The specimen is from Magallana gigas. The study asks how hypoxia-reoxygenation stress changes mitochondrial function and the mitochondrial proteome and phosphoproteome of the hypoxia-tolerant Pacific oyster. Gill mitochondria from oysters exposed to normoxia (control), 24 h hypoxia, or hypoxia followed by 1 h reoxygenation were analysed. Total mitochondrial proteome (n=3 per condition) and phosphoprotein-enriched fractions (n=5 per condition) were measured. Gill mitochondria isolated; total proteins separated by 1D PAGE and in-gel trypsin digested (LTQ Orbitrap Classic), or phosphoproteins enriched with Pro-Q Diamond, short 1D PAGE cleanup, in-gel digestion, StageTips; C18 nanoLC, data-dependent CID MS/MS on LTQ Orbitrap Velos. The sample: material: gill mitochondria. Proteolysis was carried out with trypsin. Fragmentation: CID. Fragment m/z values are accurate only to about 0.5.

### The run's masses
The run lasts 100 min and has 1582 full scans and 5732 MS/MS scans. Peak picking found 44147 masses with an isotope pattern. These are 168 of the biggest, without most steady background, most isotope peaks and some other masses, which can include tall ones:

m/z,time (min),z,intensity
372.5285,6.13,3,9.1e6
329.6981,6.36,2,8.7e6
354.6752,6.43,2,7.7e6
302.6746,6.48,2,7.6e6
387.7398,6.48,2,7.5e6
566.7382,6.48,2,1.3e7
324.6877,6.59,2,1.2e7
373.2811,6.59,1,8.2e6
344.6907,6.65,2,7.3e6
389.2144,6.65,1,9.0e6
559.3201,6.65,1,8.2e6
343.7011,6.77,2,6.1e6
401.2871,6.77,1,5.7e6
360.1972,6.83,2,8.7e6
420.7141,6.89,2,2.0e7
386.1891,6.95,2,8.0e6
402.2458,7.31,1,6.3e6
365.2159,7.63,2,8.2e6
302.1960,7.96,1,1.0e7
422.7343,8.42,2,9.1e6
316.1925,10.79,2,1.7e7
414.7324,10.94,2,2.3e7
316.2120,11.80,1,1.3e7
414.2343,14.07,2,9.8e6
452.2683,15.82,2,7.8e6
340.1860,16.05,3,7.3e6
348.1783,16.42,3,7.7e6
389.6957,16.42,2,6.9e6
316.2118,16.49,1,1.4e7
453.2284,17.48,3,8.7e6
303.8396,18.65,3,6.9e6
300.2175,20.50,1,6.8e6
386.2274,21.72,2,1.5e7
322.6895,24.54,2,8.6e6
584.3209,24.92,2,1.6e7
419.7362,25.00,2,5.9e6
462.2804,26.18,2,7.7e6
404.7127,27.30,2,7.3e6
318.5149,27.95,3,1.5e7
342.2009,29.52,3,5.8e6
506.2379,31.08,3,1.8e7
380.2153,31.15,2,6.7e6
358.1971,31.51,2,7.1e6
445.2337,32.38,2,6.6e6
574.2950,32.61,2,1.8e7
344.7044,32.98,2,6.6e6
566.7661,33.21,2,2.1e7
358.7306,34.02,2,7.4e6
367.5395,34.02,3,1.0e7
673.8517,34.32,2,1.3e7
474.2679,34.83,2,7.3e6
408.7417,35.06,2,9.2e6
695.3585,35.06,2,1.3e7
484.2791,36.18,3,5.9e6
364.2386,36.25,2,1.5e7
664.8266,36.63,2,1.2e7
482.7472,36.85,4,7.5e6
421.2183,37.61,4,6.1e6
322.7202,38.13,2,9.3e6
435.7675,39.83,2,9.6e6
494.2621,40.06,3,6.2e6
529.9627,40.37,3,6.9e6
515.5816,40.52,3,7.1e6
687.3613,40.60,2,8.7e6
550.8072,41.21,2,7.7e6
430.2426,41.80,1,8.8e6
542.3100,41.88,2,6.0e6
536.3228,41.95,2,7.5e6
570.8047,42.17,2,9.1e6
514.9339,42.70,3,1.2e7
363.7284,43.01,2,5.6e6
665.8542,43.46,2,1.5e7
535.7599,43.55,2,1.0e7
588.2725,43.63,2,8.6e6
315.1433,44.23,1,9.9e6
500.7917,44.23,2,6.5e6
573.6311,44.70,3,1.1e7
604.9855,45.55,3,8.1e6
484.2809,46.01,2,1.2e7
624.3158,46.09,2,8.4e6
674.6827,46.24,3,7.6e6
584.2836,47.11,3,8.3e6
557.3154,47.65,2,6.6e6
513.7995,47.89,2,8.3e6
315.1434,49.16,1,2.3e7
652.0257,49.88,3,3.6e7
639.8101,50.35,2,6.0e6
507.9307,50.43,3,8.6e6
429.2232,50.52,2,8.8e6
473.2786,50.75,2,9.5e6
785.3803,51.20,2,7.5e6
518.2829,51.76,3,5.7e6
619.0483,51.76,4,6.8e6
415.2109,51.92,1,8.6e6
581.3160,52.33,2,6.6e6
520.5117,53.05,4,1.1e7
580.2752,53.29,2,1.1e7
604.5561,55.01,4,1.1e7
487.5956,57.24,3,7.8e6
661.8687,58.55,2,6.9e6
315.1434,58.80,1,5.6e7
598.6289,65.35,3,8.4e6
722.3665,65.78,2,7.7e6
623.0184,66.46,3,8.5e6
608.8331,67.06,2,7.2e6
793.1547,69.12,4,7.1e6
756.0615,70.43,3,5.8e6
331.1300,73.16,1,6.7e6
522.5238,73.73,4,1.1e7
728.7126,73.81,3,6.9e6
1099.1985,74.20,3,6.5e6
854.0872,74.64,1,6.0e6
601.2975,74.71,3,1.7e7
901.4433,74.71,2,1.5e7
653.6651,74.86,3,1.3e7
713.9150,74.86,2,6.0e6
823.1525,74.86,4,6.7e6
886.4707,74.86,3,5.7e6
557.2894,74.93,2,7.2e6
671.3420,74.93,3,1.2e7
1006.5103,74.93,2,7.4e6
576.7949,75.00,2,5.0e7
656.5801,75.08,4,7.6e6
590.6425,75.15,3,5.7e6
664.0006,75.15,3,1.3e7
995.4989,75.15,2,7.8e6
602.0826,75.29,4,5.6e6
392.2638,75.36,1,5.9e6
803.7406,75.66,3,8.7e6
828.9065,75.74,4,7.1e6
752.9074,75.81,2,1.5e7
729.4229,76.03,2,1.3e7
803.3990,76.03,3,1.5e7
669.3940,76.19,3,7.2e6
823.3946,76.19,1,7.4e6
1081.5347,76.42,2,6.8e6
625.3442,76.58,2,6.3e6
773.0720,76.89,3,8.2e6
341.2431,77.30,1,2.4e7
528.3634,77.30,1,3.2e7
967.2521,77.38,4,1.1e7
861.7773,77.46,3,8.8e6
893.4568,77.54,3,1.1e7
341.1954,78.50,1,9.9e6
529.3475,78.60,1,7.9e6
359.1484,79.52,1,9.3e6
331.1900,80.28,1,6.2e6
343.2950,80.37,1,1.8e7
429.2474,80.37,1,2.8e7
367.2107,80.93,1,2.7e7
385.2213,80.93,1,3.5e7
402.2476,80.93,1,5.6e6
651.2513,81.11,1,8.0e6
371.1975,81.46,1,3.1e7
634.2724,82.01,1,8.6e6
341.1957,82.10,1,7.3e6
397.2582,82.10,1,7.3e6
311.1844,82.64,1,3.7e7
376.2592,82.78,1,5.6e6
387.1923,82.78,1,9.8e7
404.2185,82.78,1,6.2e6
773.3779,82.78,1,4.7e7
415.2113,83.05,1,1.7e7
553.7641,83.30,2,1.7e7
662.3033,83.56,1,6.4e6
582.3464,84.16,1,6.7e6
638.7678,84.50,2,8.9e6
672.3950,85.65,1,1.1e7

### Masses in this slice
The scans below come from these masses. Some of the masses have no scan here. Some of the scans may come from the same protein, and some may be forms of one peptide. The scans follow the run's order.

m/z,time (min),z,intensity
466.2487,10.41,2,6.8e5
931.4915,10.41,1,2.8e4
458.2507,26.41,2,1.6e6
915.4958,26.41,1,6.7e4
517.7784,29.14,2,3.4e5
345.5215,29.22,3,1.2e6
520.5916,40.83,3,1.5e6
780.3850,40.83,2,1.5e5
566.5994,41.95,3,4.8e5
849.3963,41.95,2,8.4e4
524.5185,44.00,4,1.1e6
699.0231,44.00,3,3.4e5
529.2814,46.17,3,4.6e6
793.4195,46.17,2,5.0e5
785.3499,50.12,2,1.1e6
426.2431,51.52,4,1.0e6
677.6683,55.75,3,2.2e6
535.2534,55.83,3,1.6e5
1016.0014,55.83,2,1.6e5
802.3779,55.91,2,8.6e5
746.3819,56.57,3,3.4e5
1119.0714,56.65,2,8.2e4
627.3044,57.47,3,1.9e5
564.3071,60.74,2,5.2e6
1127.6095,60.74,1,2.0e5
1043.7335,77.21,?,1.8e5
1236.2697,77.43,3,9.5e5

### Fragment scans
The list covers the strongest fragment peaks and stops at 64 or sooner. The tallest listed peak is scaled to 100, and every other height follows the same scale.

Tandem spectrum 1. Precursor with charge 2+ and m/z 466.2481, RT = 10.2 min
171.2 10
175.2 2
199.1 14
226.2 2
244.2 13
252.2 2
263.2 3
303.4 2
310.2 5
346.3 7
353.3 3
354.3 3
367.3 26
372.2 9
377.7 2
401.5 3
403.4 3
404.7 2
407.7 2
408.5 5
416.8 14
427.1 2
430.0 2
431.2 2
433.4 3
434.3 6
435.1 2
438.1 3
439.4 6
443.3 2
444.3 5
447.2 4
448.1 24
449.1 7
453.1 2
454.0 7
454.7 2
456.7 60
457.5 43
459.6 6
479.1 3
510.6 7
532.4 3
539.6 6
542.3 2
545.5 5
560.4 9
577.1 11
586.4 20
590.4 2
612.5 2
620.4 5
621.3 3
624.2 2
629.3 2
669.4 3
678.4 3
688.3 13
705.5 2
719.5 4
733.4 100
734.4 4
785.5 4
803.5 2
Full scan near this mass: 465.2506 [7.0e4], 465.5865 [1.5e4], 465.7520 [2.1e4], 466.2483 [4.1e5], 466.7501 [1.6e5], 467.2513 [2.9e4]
Match: VVM[Oxidation]DVQPK (very strong)
Peak annotations:
a2	171.2
b2	199.1
y2-H2O	226.2
y2	244.2
b3	346.3
y3-H2O	354.3
y6++	367.3
y3	372.2
y7++	416.8
b4-H2O	443.3
b5-H2O	542.3
b5	560.4
y5	586.4
b6	688.3
y6	733.4
y6 M+1	734.4
b7	785.5

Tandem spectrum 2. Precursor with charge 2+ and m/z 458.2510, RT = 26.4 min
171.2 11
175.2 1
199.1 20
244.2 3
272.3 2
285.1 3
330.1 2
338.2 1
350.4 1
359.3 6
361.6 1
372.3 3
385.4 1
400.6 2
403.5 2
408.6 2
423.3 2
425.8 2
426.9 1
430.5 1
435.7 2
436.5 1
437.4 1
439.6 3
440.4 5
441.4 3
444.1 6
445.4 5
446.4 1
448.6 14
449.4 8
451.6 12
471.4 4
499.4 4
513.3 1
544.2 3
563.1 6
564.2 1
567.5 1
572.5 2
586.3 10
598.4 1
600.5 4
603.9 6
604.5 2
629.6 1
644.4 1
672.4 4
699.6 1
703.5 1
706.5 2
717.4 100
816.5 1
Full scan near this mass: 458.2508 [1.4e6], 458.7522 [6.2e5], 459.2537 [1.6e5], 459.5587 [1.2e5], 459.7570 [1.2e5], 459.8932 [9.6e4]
Relative to scan 1, the neutral mass is about 15.99 Da lighter. Recurring here: that scan's b2, y2, y3 and y5. Shifted by that mass, divided by the ion's charge: that scan's b5 to 544.2, b6 to 672.4, y6 to 717.4, y6++ to 359.3.
Match: VVMDVQPK (very strong)
Peak annotations:
a2	171.2
b2	199.1
y2	244.2
y6++	359.3
y3	372.3
y4	471.4
b5	544.2
y5	586.3
b6	672.4
y6	717.4

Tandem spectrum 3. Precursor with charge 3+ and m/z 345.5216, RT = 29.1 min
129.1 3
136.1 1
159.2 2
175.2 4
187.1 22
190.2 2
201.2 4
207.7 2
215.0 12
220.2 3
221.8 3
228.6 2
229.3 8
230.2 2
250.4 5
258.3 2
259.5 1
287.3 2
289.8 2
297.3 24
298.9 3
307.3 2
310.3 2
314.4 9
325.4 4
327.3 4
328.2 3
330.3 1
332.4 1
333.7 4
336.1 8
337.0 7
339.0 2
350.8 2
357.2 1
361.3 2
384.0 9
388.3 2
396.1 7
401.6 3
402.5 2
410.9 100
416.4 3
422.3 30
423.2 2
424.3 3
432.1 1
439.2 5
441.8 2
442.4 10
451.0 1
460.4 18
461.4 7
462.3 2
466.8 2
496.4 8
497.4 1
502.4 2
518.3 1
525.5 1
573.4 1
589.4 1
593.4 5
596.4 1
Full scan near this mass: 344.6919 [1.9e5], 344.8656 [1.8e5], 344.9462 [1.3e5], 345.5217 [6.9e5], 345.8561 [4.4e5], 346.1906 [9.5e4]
Match: DVKVPGYEK (very strong)
Peak annotations:
a2	187.1
b4++	221.8
y5++	297.3
b6++	298.9
y7++	410.9
y3-NH3	422.3
y3-NH3 M+1	423.2
y3	439.2
b4	442.4
y8++	460.4
y4	496.4
y4 M+1	497.4
y5	593.4

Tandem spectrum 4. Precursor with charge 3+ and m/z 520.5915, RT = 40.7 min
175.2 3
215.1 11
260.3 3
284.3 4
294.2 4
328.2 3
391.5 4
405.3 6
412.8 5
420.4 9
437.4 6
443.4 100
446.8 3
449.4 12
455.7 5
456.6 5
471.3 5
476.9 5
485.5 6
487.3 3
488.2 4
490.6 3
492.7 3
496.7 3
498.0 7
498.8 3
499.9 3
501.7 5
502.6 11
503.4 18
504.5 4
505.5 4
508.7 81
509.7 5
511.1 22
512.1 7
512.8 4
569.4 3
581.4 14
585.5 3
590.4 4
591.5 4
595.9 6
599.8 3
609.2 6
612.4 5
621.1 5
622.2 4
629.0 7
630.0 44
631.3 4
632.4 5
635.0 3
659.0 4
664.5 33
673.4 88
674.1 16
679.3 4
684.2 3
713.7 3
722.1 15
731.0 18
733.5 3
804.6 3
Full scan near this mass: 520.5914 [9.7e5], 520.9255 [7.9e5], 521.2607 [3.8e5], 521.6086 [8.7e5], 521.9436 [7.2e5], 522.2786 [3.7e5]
Match: VDSPGYHATLNMVR (very strong)
Peak annotations:
y1	175.2
b2	215.1
y11+++	420.4
y12+++	449.4
y10++	581.4
y11++	630.0
y5	632.4
y12-H2O++	664.5
y12++	673.4
y13-H2O++	722.1
y13++	731.0
y6	733.5
y7	804.6

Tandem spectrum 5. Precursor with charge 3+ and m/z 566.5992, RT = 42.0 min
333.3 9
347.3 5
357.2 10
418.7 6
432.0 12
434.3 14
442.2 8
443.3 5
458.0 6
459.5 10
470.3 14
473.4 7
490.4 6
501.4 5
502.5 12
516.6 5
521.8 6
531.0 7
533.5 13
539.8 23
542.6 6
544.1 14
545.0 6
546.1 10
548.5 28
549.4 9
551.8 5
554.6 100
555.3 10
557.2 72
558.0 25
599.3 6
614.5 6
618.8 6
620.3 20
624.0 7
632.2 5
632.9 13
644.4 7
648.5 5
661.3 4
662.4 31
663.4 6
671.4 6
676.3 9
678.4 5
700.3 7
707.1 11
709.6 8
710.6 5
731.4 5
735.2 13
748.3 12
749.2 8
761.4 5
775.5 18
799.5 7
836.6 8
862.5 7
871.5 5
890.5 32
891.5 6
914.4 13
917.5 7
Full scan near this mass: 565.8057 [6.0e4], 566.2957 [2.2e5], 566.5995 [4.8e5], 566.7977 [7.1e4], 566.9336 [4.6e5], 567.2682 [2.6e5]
Match: KGTVNNFTTDWSDGR (very strong)
Peak annotations:
y3	347.3
y7++	418.7
b8++	432.0
y4	434.3
b10++	539.8
y5	620.3
b11++	632.9
b12++	676.3
y6	735.2
b7	761.4
y7	836.6
b8	862.5

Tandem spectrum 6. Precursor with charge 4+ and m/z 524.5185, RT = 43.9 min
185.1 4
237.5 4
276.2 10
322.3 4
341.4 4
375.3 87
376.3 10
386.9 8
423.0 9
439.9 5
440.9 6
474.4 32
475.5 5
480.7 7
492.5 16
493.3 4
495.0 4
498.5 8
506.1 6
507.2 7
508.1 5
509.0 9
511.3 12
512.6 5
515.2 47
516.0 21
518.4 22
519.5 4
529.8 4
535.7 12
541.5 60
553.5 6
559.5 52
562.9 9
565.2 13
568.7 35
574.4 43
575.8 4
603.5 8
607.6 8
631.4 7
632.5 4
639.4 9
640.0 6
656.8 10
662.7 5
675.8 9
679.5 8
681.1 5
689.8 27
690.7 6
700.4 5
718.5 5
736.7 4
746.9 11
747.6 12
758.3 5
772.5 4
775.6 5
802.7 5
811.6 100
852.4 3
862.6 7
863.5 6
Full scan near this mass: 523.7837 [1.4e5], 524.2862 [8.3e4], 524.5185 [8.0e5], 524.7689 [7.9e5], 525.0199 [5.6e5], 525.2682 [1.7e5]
Match: TNKWIDVHDPATNEVVTR (very strong)
Peak annotations:
y2	276.2
y3	375.3
y3 M+1	376.3
y4	474.4
y4 M+1	475.5
b14+++	541.5
b15+++	574.4
y5	603.5
b16+++	607.6
b11++	639.4
b12++	689.8
b13++	746.9
b6	758.3
b14++	811.6

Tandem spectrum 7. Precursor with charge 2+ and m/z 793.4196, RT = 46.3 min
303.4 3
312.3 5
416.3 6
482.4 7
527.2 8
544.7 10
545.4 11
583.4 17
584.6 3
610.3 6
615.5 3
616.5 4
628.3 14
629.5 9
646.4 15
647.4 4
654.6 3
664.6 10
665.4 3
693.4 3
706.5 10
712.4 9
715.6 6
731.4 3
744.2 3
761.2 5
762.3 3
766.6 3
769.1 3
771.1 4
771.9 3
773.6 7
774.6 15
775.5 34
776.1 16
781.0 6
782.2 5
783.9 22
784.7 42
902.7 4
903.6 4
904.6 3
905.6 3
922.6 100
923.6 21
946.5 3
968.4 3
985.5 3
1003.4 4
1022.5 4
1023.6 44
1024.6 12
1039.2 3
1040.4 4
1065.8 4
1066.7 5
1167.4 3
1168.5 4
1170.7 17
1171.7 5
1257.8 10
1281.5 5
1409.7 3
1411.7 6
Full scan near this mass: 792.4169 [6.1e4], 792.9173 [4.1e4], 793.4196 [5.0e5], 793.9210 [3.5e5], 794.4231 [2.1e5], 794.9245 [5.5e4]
Match: VGTASFTPLETGIHR (very strong)
Peak annotations:
y2	312.3
b5	416.3
y4	482.4
b6-H2O	545.4
y5	583.4
y5 M+1	584.6
b7-H2O	646.4
b7-H2O M+1	647.4
b14++ or y13-H2O++	706.5
y6	712.4
y13++	715.6
precursor-H2O++	784.7
y8	922.6
y8 M+1	923.6
y9	1023.6
y9 M+1	1024.6
y10	1170.7
y10 M+1	1171.7
y11	1257.8
b14	1411.7

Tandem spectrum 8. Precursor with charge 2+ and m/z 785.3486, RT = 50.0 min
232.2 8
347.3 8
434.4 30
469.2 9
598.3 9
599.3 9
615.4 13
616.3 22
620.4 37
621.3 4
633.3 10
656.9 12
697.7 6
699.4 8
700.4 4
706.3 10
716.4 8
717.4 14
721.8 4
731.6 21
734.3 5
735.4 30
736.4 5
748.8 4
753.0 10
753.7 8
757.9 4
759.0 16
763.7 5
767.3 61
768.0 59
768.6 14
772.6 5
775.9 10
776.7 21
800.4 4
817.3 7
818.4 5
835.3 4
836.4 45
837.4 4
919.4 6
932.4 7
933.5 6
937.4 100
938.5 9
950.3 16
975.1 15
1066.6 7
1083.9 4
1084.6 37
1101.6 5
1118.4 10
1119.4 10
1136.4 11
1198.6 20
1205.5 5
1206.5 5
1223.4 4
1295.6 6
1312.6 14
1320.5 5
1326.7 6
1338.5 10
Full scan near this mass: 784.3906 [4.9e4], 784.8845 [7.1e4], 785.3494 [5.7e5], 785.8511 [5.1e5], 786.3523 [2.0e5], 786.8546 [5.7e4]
Compared with scan 5, this peptide measures about 128.09 Da lighter. Shared peaks include scan 5's y3, y4, y5, y6 and y7. Shifted by that mass: scan 5's b7 to 633.3 (b6 here), b8 to 734.3 (b7 here).
Match: GTVNNFTTDWSDGR (very strong)
Peak annotations:
y2	232.2
y3	347.3
y4	434.4
b5-NH3 or y8++	469.2
b6-H2O	615.4
b6-NH3	616.3
y5	620.4
y5 M+1	621.3
b6	633.3
y11++	656.9
b7-H2O	716.4
b7-NH3 or y6-H2O	717.4
b7	734.3
y6	735.4
y6 M+1	736.4
precursor-H2O++	776.7
b8-H2O	817.3
b8	835.3
y7	836.4
y7 M+1	837.4
y8-H2O	919.4
b9-H2O	932.4
y8	937.4
y8 M+1	938.5
b9	950.3
y9-H2O	1066.6
y9	1084.6
b10-H2O	1118.4
b10	1136.4
y10	1198.6
b11-H2O	1205.5
b11	1223.4
y11-NH3	1295.6
y11	1312.6
b12-H2O	1320.5
b12	1338.5

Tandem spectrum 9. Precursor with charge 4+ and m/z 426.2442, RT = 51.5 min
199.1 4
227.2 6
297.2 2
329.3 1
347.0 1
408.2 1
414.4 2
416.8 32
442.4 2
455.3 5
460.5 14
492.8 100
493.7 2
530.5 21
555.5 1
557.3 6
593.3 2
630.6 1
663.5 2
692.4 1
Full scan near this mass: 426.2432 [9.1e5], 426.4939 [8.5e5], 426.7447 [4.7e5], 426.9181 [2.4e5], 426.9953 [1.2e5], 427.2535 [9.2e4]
Match: ILLDGRDVKVPGYEK (strong)
Peak annotations:
a2	199.1
b2	227.2
y11+++	416.8
b4	455.3
y8++	460.5
y13+++	492.8
y14+++	530.5
y5	593.3

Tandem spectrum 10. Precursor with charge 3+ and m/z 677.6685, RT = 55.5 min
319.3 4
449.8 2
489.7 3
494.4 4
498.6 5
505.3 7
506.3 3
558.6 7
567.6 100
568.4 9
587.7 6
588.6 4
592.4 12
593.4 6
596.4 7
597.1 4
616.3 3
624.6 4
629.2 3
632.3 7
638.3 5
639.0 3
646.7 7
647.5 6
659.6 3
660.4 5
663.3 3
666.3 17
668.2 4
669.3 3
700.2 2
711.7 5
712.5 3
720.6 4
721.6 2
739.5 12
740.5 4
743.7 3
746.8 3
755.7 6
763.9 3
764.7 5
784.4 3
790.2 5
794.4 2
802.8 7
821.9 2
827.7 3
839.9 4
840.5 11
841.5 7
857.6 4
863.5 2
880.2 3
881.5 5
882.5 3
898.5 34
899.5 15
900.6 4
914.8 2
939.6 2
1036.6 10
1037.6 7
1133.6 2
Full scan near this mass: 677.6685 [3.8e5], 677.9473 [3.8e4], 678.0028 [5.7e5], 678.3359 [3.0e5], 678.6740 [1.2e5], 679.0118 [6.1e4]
Match: ADLKGPDSNPPVTFSWSGR (very strong)
Peak annotations:
y3	319.3
b9++	449.8
y4	505.3
y4 M+1	506.3
y10++	567.6
y5	592.4
y5 M+1	593.4
b12++	596.4
y6	739.5
y6 M+1	740.5
b8	784.4
y7	840.5
y7 M+1	841.5
b9	898.5
b9 M+1	899.5
y8	939.6
y9	1036.6
y9 M+1	1037.6
y10	1133.6

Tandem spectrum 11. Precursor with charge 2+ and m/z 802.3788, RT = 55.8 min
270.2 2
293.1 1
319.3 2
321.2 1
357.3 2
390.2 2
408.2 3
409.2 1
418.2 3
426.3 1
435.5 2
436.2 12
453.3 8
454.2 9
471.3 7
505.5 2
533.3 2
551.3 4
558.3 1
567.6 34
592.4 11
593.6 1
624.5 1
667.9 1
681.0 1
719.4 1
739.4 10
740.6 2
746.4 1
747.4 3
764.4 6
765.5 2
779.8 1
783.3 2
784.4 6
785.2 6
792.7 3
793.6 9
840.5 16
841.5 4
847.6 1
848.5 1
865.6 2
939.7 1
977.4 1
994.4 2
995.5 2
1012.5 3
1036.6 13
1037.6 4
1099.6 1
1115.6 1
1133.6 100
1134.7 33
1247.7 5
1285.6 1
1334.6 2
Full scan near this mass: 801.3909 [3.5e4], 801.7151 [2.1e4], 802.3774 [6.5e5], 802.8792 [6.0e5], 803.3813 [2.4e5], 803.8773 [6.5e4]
Relative to scan 10, this peptide measures about 427.24 Da lighter. The peaks in common include that scan's y5, y6, y7, y9, y10 and y10++. Shifted by that mass: scan 10's b9 to 471.3 (b5 here).
Match: GPDSNPPVTFSWSGR (very strong)
Peak annotations:
b5-H2O	453.3
b5-NH3	454.2
b5	471.3
b6-NH3	551.3
y10++	567.6
y5	592.4
y6	739.4
y6 M+1	740.6
b8-NH3	747.4
b8	764.4
b8 M+1	765.5
precursor-H2O++	793.6
y7	840.5
y7 M+1	841.5
b10	1012.5
y9	1036.6
y9 M+1	1037.6
b11	1099.6
y10	1133.6
y10 M+1	1134.7
y11	1247.7
y12	1334.6

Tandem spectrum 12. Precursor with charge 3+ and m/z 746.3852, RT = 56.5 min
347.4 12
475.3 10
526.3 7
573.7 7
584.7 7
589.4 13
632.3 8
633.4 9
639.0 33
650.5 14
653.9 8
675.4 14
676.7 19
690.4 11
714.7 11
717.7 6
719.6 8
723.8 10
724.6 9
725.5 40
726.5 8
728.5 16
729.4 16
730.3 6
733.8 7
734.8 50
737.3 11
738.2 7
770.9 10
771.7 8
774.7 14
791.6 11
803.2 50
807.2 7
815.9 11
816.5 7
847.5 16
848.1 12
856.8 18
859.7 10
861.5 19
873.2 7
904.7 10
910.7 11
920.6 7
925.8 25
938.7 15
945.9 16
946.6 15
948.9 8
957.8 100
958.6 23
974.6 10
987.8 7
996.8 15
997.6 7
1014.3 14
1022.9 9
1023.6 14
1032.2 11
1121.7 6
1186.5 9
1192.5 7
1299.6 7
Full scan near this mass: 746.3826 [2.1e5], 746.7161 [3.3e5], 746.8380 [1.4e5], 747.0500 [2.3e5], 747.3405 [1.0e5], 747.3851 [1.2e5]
Match: LINANPYGNGTAIFTTNGATAR (strong)
Peak annotations:
y3	347.4
y5	475.3
y6	589.4
b13++	650.5
y7	690.4
y15-H2O++	717.7
b15++	774.7
y8	791.6
y17++	856.8
b17-H2O++	873.2
y18-H2O++	904.7
b18++	910.7
y9-H2O	920.6
y9	938.7
y19++	948.9
b9	957.8
b9 M+1	958.6
b20-H2O++	987.8
b20++	996.8
b21++	1032.2
b12	1186.5
b13	1299.6

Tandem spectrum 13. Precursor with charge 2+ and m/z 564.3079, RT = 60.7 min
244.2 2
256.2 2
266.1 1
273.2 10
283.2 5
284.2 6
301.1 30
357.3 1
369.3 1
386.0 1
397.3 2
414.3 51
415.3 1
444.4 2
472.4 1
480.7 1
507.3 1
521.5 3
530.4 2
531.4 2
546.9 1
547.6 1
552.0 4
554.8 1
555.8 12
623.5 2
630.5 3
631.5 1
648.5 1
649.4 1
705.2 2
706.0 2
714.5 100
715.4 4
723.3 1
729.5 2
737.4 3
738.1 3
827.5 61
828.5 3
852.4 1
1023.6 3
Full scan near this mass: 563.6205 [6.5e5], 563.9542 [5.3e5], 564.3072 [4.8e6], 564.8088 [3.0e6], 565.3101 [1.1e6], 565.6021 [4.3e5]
Match: NWIPELVEK (very strong)
Peak annotations:
a2	273.2
b2-H2O	283.2
b2-NH3	284.2
b2	301.1
b3	414.3
b3 M+1	415.3
b5-NH3	623.5
y6	714.5
y6 M+1	715.4
y7	827.5
y7 M+1	828.5

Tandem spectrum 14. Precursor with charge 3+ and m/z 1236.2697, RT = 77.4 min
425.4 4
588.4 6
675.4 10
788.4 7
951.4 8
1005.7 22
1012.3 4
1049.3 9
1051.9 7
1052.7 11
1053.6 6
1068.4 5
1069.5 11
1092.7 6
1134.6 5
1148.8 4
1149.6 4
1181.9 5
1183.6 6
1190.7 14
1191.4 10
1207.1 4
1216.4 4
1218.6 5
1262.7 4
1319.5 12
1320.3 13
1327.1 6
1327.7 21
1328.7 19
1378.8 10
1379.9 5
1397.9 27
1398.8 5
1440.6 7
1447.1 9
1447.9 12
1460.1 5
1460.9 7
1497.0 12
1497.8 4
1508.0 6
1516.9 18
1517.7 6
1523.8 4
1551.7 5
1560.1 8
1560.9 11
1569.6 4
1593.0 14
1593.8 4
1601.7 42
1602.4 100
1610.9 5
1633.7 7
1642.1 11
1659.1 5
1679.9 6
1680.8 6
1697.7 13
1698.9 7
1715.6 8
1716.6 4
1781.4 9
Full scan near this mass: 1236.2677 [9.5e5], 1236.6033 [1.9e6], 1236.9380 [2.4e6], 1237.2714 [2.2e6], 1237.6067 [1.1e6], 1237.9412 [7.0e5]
Match: EFDIPLVVRPEDLSSPDLDELSGMTYLSYFMK (very strong)
Peak annotations:
y3	425.4
y4	588.4
y5	675.4
y6	788.4
y7	951.4
y17++	1005.7
b18++	1012.3
y18++	1049.3
y8	1052.7
y8 M+1	1053.6
y28+++	1068.4
b9 or b19++	1069.5
y19++	1092.7
y9	1183.6
b21++	1190.7
y23++ or b24-H2O++	1319.5
y11	1327.7
y11 M+1	1328.7
b25++	1378.8
y24++	1397.9
y12	1440.6
y25++	1447.1
b26++	1460.1
y26++	1497.0
b27++	1516.9
b13	1523.8
y13	1569.6
y28-H2O++ or b14-H2O	1593.0
y28++	1601.7
b14	1610.9
b29++	1642.1
b15-H2O	1679.9
b15	1697.7
b15 M+1	1698.9
b30++	1715.6

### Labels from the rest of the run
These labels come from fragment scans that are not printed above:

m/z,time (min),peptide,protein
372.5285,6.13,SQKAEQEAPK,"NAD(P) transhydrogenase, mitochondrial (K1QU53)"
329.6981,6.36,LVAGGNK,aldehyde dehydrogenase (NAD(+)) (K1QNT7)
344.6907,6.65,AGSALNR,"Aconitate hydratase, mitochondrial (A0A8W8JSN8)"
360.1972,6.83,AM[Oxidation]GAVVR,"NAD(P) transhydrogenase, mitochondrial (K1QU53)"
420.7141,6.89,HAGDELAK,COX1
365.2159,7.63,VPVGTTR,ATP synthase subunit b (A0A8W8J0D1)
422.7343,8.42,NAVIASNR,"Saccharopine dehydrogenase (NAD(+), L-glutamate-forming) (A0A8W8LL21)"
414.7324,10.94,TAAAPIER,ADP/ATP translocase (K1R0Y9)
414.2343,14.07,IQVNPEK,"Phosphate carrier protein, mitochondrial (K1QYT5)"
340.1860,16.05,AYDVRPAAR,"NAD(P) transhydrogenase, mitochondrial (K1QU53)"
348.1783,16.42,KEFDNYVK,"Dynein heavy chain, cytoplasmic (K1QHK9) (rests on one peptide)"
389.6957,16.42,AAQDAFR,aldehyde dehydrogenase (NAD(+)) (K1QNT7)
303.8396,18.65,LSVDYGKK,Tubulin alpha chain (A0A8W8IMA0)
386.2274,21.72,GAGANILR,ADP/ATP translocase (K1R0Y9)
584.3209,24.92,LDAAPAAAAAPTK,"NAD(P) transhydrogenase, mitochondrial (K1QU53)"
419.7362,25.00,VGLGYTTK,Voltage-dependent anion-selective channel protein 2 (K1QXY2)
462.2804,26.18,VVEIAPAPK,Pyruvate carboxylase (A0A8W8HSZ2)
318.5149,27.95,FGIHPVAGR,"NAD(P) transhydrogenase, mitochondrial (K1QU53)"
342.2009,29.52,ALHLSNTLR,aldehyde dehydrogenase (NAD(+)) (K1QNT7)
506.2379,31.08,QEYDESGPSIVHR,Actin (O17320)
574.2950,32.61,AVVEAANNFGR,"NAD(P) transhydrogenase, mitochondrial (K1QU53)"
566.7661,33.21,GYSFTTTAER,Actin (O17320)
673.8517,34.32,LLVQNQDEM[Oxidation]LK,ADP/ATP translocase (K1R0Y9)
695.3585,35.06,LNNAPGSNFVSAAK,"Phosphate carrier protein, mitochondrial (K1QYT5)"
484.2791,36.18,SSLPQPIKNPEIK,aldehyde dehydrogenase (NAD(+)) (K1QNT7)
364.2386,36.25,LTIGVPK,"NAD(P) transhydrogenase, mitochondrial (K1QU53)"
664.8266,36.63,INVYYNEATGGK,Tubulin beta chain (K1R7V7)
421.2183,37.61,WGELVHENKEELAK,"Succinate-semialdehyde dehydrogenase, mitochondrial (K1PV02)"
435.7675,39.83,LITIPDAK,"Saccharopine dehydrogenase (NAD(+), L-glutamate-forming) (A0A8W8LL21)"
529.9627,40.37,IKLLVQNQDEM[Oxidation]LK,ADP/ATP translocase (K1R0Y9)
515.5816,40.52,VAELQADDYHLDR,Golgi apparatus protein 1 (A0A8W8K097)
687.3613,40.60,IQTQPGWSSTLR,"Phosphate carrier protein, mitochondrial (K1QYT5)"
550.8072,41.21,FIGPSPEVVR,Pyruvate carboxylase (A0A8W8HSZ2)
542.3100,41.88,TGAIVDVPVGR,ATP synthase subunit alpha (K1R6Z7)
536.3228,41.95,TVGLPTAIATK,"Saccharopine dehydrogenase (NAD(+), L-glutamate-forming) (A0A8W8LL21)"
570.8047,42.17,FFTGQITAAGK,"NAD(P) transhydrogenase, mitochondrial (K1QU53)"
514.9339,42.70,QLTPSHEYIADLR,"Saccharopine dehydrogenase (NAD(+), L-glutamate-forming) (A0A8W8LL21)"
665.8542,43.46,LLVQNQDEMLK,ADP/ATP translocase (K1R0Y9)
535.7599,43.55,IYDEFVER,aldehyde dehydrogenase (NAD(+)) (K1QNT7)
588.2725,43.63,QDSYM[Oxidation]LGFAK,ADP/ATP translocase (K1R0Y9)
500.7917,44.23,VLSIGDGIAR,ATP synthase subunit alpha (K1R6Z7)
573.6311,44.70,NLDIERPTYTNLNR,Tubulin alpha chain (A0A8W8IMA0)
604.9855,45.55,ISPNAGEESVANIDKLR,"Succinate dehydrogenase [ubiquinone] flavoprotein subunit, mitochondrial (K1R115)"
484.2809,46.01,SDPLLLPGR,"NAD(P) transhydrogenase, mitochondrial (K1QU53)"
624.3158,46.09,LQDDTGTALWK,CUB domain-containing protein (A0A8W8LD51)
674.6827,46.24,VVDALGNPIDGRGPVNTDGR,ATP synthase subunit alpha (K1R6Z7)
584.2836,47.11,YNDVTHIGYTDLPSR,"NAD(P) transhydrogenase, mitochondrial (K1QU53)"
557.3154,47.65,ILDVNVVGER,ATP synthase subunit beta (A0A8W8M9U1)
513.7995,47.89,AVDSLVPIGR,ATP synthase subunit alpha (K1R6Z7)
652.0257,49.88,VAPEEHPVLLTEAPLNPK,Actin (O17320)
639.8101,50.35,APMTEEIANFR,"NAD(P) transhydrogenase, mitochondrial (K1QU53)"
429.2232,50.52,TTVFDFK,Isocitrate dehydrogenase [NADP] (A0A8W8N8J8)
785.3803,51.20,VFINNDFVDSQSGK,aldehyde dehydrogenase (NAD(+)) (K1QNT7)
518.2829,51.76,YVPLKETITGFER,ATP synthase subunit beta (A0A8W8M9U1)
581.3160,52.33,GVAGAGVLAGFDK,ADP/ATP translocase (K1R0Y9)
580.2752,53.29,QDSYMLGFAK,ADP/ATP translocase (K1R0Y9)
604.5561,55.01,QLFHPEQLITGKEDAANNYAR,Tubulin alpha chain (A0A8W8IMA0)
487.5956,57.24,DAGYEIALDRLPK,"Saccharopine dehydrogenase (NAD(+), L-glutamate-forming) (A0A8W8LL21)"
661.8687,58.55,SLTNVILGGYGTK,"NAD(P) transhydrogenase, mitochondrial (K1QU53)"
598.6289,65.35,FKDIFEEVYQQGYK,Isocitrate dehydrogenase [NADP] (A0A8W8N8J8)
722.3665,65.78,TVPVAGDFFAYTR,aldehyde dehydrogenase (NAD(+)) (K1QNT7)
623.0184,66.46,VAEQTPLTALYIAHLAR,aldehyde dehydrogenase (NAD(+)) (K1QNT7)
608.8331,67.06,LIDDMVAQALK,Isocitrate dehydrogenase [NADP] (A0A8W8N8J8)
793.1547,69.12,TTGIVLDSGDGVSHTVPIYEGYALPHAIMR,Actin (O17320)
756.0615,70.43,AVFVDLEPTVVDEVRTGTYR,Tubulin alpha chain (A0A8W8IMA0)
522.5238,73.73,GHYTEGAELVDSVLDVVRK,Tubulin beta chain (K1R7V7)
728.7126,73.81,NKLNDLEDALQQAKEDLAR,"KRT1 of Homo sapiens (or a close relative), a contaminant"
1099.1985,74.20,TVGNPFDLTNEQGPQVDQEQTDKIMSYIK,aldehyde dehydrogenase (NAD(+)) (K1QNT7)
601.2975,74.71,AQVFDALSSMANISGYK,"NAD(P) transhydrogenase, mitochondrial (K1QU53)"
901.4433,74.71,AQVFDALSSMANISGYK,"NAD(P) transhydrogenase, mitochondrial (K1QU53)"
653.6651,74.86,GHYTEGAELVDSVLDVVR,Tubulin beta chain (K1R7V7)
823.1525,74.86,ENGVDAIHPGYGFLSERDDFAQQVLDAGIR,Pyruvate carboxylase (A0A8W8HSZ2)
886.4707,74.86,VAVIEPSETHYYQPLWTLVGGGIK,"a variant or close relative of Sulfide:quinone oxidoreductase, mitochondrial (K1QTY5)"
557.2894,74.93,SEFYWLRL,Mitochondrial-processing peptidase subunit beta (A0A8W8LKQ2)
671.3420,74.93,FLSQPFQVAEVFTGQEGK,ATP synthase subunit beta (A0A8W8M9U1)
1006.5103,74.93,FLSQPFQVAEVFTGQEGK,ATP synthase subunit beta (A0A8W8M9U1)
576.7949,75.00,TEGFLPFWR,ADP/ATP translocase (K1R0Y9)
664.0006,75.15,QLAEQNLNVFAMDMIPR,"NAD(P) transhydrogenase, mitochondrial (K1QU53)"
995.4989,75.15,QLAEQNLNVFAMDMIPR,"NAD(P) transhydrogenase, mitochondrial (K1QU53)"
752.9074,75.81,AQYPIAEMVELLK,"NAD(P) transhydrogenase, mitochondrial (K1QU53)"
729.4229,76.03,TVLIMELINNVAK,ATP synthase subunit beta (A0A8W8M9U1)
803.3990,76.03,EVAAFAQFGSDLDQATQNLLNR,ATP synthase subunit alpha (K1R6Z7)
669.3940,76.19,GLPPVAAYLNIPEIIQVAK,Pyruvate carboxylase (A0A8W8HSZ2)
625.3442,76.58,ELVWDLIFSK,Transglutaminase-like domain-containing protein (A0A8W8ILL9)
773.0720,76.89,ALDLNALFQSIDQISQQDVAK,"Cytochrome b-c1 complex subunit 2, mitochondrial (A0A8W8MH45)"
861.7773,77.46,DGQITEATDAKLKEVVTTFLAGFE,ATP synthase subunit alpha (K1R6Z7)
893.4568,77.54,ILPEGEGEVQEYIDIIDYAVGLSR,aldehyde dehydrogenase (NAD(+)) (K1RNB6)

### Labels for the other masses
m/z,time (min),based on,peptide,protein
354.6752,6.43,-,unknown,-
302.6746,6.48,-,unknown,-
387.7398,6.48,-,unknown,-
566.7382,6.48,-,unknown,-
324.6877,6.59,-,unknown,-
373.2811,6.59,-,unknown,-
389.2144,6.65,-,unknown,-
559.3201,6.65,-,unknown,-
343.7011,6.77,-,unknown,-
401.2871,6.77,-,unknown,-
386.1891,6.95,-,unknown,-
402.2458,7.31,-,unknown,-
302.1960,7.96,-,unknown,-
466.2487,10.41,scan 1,VVM[Oxidation]DVQPK,Calponin-homology (CH) domain-containing protein (A0A8W8IQJ7)
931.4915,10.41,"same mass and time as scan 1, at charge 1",VVM[Oxidation]DVQPK,Calponin-homology (CH) domain-containing protein (A0A8W8IQJ7)
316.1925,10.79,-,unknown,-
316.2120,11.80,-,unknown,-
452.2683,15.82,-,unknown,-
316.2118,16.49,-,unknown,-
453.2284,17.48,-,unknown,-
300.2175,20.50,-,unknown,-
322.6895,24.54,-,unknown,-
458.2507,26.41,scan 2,VVMDVQPK,Calponin-homology (CH) domain-containing protein (A0A8W8IQJ7)
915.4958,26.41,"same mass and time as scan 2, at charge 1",VVMDVQPK,Calponin-homology (CH) domain-containing protein (A0A8W8IQJ7)
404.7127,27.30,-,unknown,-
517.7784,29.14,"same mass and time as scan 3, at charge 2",DVKVPGYEK,methylmalonate-semialdehyde dehydrogenase (CoA acylating) (K1R252)
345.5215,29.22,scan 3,DVKVPGYEK,methylmalonate-semialdehyde dehydrogenase (CoA acylating) (K1R252)
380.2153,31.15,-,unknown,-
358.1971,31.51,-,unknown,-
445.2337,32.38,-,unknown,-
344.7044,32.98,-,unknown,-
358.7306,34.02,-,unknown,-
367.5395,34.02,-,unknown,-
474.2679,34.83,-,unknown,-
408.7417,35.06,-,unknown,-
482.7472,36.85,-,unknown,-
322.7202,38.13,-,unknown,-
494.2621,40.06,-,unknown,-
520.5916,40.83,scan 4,VDSPGYHATLNMVR,Calponin-homology (CH) domain-containing protein (A0A8W8IQJ7)
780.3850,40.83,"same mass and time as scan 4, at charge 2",VDSPGYHATLNMVR,Calponin-homology (CH) domain-containing protein (A0A8W8IQJ7)
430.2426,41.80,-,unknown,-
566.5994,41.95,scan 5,KGTVNNFTTDWSDGR,Calponin-homology (CH) domain-containing protein (A0A8W8IQJ7)
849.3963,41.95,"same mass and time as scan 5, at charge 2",KGTVNNFTTDWSDGR,Calponin-homology (CH) domain-containing protein (A0A8W8IQJ7)
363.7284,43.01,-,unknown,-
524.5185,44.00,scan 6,TNKWIDVHDPATNEVVTR,methylmalonate-semialdehyde dehydrogenase (CoA acylating) (K1R252)
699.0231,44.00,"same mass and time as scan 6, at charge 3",TNKWIDVHDPATNEVVTR,methylmalonate-semialdehyde dehydrogenase (CoA acylating) (K1R252)
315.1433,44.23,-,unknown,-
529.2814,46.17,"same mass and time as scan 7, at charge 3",VGTASFTPLETGIHR,Calponin-homology (CH) domain-containing protein (A0A8W8IQJ7)
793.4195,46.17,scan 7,VGTASFTPLETGIHR,Calponin-homology (CH) domain-containing protein (A0A8W8IQJ7)
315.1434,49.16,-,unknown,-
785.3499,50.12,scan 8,GTVNNFTTDWSDGR,Calponin-homology (CH) domain-containing protein (A0A8W8IQJ7)
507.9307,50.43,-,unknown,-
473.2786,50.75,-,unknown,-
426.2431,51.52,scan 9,ILLDGRDVKVPGYEK,methylmalonate-semialdehyde dehydrogenase (CoA acylating) (K1R252)
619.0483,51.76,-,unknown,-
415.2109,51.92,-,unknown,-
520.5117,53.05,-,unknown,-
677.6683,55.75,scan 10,ADLKGPDSNPPVTFSWSGR,Calponin-homology (CH) domain-containing protein (A0A8W8IQJ7)
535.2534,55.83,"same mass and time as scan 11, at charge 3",GPDSNPPVTFSWSGR,Calponin-homology (CH) domain-containing protein (A0A8W8IQJ7)
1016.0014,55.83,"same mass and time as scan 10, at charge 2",ADLKGPDSNPPVTFSWSGR,Calponin-homology (CH) domain-containing protein (A0A8W8IQJ7)
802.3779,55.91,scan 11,GPDSNPPVTFSWSGR,Calponin-homology (CH) domain-containing protein (A0A8W8IQJ7)
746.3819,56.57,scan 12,LINANPYGNGTAIFTTNGATAR,methylmalonate-semialdehyde dehydrogenase (CoA acylating) (K1R252)
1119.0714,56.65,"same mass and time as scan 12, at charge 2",LINANPYGNGTAIFTTNGATAR,methylmalonate-semialdehyde dehydrogenase (CoA acylating) (K1R252)
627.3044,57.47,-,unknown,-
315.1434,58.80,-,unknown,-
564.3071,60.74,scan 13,NWIPELVEK,methylmalonate-semialdehyde dehydrogenase (CoA acylating) (K1R252)
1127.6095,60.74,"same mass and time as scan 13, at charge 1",NWIPELVEK,methylmalonate-semialdehyde dehydrogenase (CoA acylating) (K1R252)
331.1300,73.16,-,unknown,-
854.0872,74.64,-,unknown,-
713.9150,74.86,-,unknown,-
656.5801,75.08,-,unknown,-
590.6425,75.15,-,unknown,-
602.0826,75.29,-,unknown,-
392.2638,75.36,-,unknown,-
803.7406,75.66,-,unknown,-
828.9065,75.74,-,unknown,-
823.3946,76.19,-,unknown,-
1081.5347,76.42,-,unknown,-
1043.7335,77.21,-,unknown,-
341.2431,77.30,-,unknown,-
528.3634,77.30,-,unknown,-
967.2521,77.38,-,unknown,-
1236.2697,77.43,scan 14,EFDIPLVVRPEDLSSPDLDELSGMTYLSYFMK,Calponin-homology (CH) domain-containing protein (A0A8W8IQJ7)
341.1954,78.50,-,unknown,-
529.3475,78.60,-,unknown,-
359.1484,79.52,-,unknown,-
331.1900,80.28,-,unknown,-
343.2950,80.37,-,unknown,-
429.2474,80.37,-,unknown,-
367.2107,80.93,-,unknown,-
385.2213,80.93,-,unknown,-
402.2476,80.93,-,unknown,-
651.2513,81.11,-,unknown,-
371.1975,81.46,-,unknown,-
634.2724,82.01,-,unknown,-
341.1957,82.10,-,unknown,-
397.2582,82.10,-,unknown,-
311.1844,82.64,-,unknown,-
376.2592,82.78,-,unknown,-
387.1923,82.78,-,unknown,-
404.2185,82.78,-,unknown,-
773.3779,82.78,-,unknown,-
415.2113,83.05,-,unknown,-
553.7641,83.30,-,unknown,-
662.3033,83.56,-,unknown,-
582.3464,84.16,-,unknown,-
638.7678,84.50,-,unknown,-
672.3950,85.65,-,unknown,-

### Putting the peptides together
- Scans 1, 2, 4, 5, 7, 8, 10, 11 and 14: 8 peptides of Calponin-homology (CH) domain-containing protein (A0A8W8IQJ7, Magallana gigas). These scans cover residues 210-255, 260-274, 352-359 and 385-418 of its 1542 residues.
- Scans 3, 6, 9, 12 and 13: 5 peptides of methylmalonate-semialdehyde dehydrogenase (CoA acylating) (CGI_10016140, K1R252, Magallana gigas). These scans cover residues 44-61, 322-330, 372-386 and 428-449 of its 525 residues.